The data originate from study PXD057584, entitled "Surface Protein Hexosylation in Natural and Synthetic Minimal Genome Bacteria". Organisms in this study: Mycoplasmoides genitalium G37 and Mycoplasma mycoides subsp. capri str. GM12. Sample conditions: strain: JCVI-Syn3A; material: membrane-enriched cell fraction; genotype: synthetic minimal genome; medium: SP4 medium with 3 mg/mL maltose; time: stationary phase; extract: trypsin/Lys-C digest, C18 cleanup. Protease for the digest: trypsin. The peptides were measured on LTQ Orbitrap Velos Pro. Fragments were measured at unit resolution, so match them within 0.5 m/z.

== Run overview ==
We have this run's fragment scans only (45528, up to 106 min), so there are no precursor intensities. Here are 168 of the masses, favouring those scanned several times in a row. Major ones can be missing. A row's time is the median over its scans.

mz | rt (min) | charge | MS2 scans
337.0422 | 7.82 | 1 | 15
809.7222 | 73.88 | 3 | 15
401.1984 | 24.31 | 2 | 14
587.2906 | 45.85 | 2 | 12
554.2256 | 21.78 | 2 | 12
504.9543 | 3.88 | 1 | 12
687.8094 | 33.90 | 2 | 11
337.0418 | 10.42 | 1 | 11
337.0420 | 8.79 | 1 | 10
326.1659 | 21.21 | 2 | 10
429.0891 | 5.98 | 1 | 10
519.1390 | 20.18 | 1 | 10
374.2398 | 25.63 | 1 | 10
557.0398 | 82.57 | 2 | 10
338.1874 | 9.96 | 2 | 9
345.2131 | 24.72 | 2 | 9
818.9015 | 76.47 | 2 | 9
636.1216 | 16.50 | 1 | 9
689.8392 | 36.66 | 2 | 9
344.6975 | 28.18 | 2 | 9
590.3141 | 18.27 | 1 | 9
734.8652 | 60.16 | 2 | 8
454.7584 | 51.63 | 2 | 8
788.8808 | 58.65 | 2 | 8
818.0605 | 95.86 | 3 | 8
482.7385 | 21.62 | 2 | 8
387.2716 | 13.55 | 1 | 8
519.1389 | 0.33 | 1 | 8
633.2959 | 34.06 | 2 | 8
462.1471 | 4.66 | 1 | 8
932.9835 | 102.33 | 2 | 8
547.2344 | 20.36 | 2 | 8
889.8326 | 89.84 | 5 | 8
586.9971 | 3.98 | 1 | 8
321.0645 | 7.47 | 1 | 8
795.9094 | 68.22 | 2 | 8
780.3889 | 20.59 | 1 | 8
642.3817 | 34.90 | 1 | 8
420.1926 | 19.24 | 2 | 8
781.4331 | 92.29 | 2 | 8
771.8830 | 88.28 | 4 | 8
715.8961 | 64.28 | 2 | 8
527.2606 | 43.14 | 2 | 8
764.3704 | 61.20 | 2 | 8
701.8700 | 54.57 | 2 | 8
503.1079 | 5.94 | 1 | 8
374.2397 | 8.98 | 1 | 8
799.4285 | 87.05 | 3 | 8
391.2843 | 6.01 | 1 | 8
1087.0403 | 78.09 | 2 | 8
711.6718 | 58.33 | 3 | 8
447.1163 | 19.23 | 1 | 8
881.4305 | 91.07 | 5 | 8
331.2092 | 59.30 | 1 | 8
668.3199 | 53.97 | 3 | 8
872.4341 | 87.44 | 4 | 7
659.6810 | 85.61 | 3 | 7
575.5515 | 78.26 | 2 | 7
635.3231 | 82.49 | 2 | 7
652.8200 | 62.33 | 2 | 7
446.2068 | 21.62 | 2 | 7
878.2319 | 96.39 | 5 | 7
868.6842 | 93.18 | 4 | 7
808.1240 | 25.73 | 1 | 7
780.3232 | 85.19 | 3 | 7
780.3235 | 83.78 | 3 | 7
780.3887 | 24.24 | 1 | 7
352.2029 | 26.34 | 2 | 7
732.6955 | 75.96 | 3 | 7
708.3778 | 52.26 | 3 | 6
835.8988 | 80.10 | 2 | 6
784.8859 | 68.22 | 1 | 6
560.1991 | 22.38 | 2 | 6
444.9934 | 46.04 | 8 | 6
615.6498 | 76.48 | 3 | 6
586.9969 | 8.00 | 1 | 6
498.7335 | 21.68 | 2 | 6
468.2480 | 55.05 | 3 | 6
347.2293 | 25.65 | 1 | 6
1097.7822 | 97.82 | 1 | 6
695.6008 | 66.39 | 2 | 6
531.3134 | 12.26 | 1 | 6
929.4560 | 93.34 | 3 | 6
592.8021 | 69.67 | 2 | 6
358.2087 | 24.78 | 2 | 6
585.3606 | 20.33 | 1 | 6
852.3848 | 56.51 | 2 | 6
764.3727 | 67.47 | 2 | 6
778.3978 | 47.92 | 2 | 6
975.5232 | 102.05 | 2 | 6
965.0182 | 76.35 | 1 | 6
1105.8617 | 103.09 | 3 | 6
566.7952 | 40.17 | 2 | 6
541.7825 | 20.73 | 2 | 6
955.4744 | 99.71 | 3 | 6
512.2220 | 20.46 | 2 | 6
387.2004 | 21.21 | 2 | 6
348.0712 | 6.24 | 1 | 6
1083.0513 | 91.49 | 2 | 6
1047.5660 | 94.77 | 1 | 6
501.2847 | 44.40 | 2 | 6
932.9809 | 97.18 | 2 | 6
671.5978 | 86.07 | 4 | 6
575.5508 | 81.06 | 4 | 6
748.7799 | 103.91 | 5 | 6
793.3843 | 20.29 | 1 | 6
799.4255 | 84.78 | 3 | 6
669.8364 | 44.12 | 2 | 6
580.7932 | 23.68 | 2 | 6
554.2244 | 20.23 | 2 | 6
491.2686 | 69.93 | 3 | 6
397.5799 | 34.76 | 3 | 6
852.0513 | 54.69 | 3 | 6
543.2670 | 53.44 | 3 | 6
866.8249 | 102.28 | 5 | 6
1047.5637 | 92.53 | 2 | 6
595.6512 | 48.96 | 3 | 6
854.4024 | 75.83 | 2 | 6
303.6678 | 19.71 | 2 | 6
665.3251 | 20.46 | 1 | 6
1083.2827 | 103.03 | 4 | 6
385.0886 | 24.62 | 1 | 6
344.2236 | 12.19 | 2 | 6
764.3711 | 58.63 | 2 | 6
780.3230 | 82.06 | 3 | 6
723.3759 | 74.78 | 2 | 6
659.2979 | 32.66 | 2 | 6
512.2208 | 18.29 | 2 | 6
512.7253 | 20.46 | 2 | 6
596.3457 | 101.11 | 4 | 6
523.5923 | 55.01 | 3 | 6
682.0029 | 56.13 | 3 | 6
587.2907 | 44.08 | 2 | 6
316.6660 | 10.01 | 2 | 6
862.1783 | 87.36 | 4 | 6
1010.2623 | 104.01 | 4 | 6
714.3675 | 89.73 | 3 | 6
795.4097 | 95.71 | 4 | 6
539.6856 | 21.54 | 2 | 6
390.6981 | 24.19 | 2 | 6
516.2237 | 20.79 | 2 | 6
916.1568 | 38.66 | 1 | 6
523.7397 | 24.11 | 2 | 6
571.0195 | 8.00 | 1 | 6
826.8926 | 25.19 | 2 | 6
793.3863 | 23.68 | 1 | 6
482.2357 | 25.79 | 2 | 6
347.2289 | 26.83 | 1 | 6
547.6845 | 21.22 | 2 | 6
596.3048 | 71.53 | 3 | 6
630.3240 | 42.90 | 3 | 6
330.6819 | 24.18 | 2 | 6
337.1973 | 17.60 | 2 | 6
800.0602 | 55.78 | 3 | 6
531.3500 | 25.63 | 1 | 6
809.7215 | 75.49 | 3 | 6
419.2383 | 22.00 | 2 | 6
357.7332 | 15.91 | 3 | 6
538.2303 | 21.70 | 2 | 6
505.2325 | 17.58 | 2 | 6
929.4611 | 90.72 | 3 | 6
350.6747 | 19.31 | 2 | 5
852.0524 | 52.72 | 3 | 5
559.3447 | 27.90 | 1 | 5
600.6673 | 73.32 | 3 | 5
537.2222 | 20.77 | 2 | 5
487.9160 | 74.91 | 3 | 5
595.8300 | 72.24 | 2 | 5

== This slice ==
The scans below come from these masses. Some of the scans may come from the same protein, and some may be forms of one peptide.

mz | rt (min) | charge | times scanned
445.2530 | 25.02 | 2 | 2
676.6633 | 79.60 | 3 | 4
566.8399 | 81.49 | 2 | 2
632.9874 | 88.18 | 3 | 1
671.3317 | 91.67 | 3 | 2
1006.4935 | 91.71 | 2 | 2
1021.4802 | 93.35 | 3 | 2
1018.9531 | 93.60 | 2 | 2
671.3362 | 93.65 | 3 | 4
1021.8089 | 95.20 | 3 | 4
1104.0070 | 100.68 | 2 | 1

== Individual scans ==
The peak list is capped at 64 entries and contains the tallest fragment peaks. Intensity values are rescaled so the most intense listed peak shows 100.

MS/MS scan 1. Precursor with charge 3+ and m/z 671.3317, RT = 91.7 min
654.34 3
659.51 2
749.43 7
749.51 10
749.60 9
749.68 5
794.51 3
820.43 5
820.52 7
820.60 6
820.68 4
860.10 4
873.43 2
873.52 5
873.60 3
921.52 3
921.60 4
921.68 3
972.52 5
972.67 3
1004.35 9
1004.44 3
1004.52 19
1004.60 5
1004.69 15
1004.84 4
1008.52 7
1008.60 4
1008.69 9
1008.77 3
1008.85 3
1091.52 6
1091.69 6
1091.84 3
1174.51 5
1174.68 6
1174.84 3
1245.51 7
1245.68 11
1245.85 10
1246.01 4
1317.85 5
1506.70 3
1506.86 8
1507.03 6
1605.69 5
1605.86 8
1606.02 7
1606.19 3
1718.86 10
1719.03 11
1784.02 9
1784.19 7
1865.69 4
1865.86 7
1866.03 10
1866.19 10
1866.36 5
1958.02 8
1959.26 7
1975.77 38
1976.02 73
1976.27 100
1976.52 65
Peptide candidates: {"DLDRPEFMSTANEVLFK": 0.90}
Assignments:
749.51 → y6
794.51 → b14-H2O 2+
820.52 → y7
860.10 → b15 2+
873.52 → b7
921.60 → y8
1004.52 → b8
1008.69 → y9
1091.69 → b9
1174.68 → b10-H2O
1245.68 → b11-H2O
1506.86 → b13
1605.86 → b14
1719.03 → b15
1784.02 → y15
1866.19 → b16

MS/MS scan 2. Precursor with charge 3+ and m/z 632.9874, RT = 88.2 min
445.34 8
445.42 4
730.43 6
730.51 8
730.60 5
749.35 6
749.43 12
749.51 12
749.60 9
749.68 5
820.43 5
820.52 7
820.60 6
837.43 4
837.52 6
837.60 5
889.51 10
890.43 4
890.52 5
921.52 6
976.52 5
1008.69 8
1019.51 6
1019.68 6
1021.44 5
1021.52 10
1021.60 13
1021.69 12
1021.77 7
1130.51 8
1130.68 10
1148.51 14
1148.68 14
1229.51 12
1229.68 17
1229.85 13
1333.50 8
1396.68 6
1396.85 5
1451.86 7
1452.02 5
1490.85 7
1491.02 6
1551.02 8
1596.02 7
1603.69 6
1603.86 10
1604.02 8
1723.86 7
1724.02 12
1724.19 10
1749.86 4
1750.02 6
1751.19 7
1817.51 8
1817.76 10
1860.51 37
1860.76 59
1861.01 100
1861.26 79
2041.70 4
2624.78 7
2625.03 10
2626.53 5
Against scan 1, the neutral mass is about 115.03 Da lighter. The peaks in common include scan 1's y6, y7, y8 and y9. Shifted by that mass: scan 1's b8 to 889.51 (b7 here), b9 to 976.52 (b8 here), b14 to 1490.85 (b13 here), b15 to 1603.86 (b14 here).
Peptide candidates: {"LDRPEFMSTANEVLFK": 0.65, "another sequence or form": 0.35}
Assignments:
445.34 → b7 2+
730.51 → a6
749.51 → y6
820.52 → y7
889.51 → b7
890.43 → b7 isotope
921.52 → y8
976.52 → b8
1008.69 → y9
1130.68 → b10-H2O
1148.68 → b10
1490.85 → b13
1603.86 → b14

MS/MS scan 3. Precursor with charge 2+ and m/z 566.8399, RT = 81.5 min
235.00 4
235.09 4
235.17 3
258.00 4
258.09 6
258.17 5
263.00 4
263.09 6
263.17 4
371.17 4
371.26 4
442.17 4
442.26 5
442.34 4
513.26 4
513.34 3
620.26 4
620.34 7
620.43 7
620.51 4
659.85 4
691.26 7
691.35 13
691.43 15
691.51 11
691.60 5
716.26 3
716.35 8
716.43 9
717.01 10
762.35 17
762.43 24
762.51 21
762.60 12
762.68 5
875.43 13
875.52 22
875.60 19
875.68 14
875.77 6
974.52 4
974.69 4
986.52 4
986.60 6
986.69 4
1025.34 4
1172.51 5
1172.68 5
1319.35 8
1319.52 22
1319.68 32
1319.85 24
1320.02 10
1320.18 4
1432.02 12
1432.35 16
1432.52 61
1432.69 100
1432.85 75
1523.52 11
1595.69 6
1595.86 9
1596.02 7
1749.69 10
Peptide candidates: {"TGVIAAFNVIK": 0.90}
Assignments:
258.09 → b3
371.17 → b4
442.26 → b5
513.26 → b6
620.43 → y5
691.43 → y6
762.43 → y7
875.52 → y8
974.69 → y9
986.60 → b10

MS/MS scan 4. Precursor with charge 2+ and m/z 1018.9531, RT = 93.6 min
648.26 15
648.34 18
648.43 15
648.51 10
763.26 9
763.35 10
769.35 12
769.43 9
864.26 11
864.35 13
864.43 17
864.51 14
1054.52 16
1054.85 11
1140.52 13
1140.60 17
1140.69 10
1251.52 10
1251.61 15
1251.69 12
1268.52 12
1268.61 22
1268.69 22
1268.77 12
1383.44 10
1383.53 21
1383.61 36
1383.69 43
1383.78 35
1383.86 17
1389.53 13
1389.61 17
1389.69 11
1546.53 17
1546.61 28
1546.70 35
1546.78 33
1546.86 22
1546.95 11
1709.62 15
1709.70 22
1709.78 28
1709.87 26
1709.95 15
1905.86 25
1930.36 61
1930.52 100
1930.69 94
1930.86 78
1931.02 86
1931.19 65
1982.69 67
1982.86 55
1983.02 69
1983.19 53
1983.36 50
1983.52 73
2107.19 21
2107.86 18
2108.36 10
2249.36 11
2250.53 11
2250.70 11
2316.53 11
Peptide candidates: {"MPVYYDQEFTDLMQEK": 0.90}
Assignments:
648.34 → y5
763.35 → y6
769.35 → b6
864.43 → y7
1140.60 → y9
1251.61 → y10-NH3
1268.61 → y10
1383.69 → y11
1389.61 → b11
1546.70 → y12
1709.78 → y13
1905.86 → y15

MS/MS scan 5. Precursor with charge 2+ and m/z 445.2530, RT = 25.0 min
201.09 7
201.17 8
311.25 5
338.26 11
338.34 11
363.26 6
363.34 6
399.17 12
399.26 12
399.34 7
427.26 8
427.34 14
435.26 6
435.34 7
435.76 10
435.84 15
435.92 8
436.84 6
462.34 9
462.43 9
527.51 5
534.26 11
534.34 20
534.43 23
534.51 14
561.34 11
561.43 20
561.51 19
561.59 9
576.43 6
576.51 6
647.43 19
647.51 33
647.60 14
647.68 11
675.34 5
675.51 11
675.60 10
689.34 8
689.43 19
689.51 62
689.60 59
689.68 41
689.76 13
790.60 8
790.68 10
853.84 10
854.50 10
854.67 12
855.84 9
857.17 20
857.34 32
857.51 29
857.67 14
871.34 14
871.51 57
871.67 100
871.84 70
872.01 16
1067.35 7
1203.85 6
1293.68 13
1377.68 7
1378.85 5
Peptide candidates: {"VTQVVTDK": 0.85, "another sequence or form": 0.15}
Assignments:
201.17 → b2
311.25 → b3-H2O
363.34 → y3
462.43 → y4
527.51 → b5
561.43 → y5
689.51 → y6
790.68 → y7

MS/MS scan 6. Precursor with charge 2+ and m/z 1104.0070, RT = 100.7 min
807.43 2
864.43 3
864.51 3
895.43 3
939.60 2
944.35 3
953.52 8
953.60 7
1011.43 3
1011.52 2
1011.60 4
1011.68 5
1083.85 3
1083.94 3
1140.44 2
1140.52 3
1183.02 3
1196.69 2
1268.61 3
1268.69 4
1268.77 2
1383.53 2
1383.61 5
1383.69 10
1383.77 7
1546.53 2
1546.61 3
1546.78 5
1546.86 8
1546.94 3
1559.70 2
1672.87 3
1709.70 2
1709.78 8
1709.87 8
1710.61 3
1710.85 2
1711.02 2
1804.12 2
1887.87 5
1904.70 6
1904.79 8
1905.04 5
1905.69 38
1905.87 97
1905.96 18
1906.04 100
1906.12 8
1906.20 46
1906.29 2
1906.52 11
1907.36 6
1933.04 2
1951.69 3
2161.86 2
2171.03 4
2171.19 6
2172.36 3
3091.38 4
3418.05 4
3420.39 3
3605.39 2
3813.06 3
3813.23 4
Compared with scan 4, the neutral mass is about 170.11 Da heavier. Shared peaks include that scan's y7, y9, y10, y11, y12, y13 and y15. Shifted by that mass: that scan's b6 to 939.60 (b7 here), b11 to 1559.70 (b12 here).
Peptide candidates: {"[+57.0215]-IMPVYYDQEFTDLMQEK": 0.70, "IM[+57.0215]PVYYDQEFTDLMQEK": 0.05, "another sequence or form": 0.25}
Positional isomers that this scan does not fully resolve.
Assignments for the leading candidate:
807.43 → b6-NH3
864.51 → y7
939.60 → b7
953.52 → y15 2+
1011.68 → y8
1140.52 → y9
1196.69 → b9
1268.69 → y10
1383.69 → y11
1546.86 → y12
1559.70 → b12
1672.87 → b13
1709.87 → y13
1804.12 → b14
1887.87 → y15-H2O
1906.04 → y15

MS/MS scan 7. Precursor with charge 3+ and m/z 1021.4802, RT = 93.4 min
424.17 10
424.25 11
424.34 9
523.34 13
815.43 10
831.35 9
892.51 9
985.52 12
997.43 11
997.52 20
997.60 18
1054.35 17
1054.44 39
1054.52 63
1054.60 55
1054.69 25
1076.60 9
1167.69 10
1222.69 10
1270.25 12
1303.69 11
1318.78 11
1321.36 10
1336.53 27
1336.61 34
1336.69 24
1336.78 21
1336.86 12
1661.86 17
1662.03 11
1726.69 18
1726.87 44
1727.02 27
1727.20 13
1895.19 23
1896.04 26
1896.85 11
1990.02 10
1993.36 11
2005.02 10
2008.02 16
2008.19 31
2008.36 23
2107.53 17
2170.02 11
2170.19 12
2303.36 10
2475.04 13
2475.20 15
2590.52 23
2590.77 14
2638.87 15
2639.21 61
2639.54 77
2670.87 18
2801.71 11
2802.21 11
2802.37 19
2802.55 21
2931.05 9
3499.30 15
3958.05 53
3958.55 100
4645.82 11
Peptide candidates: {"AIVTNDFMQTTNPDIYAIGDC[+57.0215]AQVYNK": 0.90}
Assignments:
424.25 → y3
523.34 → y4
815.43 → y14 2+
831.35 → b15 2+
892.51 → b8
997.52 → y8
1054.52 → y9
1167.69 → y10
1222.69 → b11
1318.78 → b12-H2O
1336.61 → b12
1661.86 → b15
1726.87 → y15
2639.54 → b24
2802.55 → b25

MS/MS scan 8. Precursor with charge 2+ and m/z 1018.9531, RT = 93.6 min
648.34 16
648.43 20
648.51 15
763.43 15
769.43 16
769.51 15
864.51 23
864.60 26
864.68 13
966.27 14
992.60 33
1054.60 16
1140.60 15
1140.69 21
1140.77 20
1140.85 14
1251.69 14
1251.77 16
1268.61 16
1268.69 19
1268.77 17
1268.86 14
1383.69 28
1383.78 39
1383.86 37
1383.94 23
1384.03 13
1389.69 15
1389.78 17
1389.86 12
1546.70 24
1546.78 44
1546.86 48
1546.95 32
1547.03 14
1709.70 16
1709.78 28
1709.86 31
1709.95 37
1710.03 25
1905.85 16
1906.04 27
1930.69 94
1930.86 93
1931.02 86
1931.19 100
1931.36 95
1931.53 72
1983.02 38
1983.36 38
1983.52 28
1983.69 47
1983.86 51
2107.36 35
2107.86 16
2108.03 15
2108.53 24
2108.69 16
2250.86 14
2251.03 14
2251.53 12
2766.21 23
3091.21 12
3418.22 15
Same precursor as scan 4 and at about the same time. The peaks in common include scan 4's y6, y7, y9, y10, y11, y12, y13 and y15.
Peptide candidates: {"MPVYYDQEFTDLMQEK": 0.90}
Assignments:
648.43 → y5
763.43 → y6
769.43 → b6
864.60 → y7
1140.69 → y9
1251.77 → y10-NH3
1268.69 → y10
1383.78 → y11
1389.78 → b11
1546.86 → y12
1709.95 → y13
1906.04 → y15

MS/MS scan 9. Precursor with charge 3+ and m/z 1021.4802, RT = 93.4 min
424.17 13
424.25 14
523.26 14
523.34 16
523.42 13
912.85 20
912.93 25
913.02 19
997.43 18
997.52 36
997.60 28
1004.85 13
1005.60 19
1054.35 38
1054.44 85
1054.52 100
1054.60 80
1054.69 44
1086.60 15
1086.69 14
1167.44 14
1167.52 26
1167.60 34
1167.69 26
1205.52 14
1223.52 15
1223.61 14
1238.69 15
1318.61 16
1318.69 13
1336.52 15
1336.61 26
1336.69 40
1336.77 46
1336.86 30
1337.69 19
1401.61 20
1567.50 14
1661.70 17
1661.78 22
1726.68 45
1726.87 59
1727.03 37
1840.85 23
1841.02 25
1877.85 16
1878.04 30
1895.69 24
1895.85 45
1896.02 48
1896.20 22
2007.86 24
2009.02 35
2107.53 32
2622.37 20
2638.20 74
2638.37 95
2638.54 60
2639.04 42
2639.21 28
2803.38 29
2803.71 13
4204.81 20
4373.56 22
Same precursor as scan 7 and at about the same time. Recurring here: that scan's b12, b15, y3, y4, y8, y9, y10 and y15.
Peptide candidates: {"AIVTNDFMQTTNPDIYAIGDC[+57.0215]AQVYNK": 0.90}
Assignments:
424.25 → y3
523.34 → y4
912.93 → b16 2+
997.52 → y8
1004.85 → b18 2+
1054.52 → y9
1167.60 → y10
1205.52 → b11-NH3
1238.69 → y11
1318.61 → b12-H2O
1336.77 → b12
1401.61 → y12
1661.78 → b15
1726.87 → y15
1841.02 → y16
1878.04 → b17-H2O
1896.02 → b17
2009.02 → b18

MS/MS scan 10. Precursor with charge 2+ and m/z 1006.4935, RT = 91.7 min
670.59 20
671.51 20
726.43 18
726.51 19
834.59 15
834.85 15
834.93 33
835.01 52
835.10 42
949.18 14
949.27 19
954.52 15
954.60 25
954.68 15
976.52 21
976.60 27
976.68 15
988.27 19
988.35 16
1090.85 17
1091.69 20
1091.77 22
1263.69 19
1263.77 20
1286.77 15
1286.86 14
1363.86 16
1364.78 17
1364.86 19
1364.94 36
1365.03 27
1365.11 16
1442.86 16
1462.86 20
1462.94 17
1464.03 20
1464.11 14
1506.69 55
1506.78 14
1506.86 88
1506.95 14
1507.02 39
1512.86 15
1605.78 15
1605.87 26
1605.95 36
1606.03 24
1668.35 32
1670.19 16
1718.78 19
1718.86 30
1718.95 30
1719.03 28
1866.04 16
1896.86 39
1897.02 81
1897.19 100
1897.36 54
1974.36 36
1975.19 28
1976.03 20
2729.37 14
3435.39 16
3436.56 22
Same neutral mass as scan 1, at another charge and at about the same time. Shared peaks include scan 1's b9, b13, b14, b15 and b16.
Peptide candidates: {"DLDRPEFMSTANEVLFK": 0.99}
Assignments:
726.51 → b6
835.01 → y14 2+
949.27 → y16 2+
976.60 → a8
1091.77 → b9
1263.77 → b11
1286.77 → y11
1506.86 → b13
1512.86 → y13
1605.95 → b14
1718.95 → b15
1866.04 → b16
1897.19 → y16

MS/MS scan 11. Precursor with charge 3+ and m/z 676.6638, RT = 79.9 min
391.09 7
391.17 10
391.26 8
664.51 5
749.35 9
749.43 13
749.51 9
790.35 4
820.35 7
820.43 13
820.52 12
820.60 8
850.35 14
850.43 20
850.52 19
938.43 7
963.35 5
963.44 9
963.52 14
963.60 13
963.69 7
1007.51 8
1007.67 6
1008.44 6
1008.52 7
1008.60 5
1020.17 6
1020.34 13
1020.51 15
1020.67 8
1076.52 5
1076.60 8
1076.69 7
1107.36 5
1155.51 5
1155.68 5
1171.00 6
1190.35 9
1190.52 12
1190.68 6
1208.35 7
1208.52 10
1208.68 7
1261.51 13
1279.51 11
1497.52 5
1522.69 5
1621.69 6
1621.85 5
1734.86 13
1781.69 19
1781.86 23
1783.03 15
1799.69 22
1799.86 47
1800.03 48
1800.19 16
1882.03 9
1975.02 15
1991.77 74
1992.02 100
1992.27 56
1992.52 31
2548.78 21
Compared with scan 1, this peptide measures about 16.00 Da heavier. Recurring here: that scan's y6 and y7. Moved by the same mass: scan 1's b8 to 1020.51, b13 to 1522.69, b14 to 1621.69, b15 to 1734.86, b16 to 1882.03.
Peptide candidates: {"DLDRPEFM[+15.9949]STANEVLFK": 0.99}
Assignments:
749.43 → y6
820.43 → y7
1020.51 → b8
1155.51 → y10
1190.52 → b10-H2O
1208.52 → b10
1261.51 → b11-H2O
1279.51 → b11
1522.69 → b13
1621.69 → b14
1734.86 → b15
1781.86 → y15-H2O
1783.03 → y15-H2O isotope
1800.03 → y15
1882.03 → b16

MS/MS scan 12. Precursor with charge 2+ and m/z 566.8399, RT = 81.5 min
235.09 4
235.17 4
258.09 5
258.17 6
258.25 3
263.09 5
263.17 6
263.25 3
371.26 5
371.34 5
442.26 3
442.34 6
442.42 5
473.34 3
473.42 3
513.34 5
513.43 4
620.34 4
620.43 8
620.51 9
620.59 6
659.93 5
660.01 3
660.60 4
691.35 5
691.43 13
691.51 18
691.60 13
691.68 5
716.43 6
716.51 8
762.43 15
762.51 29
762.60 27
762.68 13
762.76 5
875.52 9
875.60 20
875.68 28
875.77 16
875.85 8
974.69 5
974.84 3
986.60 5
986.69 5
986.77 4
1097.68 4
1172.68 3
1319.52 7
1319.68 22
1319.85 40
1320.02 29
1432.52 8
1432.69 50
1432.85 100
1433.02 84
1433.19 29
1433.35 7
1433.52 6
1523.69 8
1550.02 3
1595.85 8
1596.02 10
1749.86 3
Same precursor as scan 3 and at about the same time. Recurring here: scan 3's b5, b6, b10, y5, y6, y7, y8 and y9.
Peptide candidates: {"TGVIAAFNVIK": 0.90}
Assignments:
258.17 → b3
371.26 → b4
442.34 → b5
473.34 → y4
513.34 → b6
620.51 → y5
660.60 → b7
691.51 → y6
762.51 → y7
875.68 → y8
974.69 → y9
986.60 → b10

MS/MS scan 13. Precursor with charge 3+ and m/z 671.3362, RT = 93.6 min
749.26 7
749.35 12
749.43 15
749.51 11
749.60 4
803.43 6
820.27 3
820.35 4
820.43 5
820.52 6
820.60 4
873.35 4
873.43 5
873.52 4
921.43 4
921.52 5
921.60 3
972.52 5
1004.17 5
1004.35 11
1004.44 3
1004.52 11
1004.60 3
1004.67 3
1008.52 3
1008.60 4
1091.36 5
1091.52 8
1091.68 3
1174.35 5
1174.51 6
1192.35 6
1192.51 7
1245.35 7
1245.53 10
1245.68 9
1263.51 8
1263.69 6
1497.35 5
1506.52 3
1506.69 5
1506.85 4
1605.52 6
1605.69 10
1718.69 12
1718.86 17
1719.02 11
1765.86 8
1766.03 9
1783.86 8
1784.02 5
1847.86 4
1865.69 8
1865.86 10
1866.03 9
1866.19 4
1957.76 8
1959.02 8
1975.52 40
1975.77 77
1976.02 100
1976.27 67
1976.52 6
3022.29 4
Same precursor as scan 1, but 2 min later. Recurring here: that scan's b14, b15, b16, y6, y7, y8, y9 and y15.
Peptide candidates: {"DLDRPEFMSTANEVLFK": 0.90}
Assignments:
749.43 → y6
820.52 → y7
873.43 → b7
921.52 → y8
1004.52 → b8
1008.60 → y9
1091.52 → b9
1174.51 → b10-H2O
1192.51 → b10
1245.53 → b11-H2O
1263.51 → b11
1506.69 → b13
1605.69 → b14
1718.86 → b15
1765.86 → y15-H2O
1783.86 → y15
1847.86 → b16-H2O
1865.86 → b16

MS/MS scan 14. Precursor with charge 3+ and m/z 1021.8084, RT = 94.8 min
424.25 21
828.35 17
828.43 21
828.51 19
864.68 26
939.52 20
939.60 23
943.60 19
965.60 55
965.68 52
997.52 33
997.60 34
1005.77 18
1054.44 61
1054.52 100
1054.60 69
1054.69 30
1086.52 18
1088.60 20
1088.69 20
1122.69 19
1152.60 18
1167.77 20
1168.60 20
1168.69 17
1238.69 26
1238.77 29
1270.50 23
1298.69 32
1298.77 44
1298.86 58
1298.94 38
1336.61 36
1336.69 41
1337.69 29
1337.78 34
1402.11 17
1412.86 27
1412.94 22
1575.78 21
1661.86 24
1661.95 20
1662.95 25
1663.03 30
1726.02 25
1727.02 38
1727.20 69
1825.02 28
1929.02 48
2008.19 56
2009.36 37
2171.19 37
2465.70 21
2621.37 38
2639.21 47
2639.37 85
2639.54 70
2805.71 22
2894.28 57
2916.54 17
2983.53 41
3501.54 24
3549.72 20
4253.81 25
Against scan 7, this peptide measures about 0.98 Da heavier. Recurring here: scan 7's y3, y8, y9, y10 and y15.
Peptide candidates: {"AIVTNDFMQ[+0.9840]TTNPDIYAIGDC[+57.0215]AQVYNK": 0.50, "AIVTNDFMQTTN[+0.9840]PDIYAIGDC[+57.0215]AQVYNK": 0.20, "AIVTN[+0.9840]DFMQTTNPDIYAIGDC[+57.0215]AQVYNK": 0.05, "another sequence or form": 0.25}
Positional isomers that this scan does not fully resolve.
Assignments for the leading candidate:
424.25 → y3
997.60 → y8
1005.77 → b18 2+
1054.52 → y9
1086.52 → y19 2+
1122.69 → b10
1167.77 → y10
1238.77 → y11
1402.11 → b25 2+ or y12
1663.03 → b15
1727.20 → y15

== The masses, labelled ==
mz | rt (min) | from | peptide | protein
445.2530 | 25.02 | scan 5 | VTQVVTDK | NADH oxidase (A0AAE2EHJ7)
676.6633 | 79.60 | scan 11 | DLDRPEFM[+15.9949]STANEVLFK | NADH oxidase (A0AAE2EHJ7)
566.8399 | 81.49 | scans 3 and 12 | TGVIAAFNVIK | NADH oxidase (A0AAE2EHJ7)
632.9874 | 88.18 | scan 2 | LDRPEFMSTANEVLFK (uncertain) | NADH oxidase (A0AAE2EHJ7), if the peptide is right
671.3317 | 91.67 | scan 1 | DLDRPEFMSTANEVLFK | NADH oxidase (A0AAE2EHJ7)
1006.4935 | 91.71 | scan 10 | DLDRPEFMSTANEVLFK | NADH oxidase (A0AAE2EHJ7)
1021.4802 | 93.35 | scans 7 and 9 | AIVTNDFMQTTNPDIYAIGDC[+57.0215]AQVYNK | NADH oxidase (A0AAE2EHJ7)
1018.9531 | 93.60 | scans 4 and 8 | MPVYYDQEFTDLMQEK | NADH oxidase (A0AAE2EHJ7)
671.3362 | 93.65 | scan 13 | DLDRPEFMSTANEVLFK | NADH oxidase (A0AAE2EHJ7)
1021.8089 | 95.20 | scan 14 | AIVTNDFMQ[+0.9840]TTNPDIYAIGDC[+57.0215]AQVYNK (uncertain) | NADH oxidase (A0AAE2EHJ7), if the peptide is right
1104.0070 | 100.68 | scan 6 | [+57.0215]-IMPVYYDQEFTDLMQEK (uncertain) | NADH oxidase (A0AAE2EHJ7), if the peptide is right

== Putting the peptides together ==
- Scans 1, 3, 4, 5, 7, 8, 9, 10, 11, 12 and 13: 5 peptides of NADH oxidase (TS59_0297, A0AAE2EHJ7, Mycoplasma mycoides). These scans cover residues 185-200, 224-231, 263-289, 306-316 and 362-378 of its 454 residues. Scans 2, 6 and 14 may belong here too.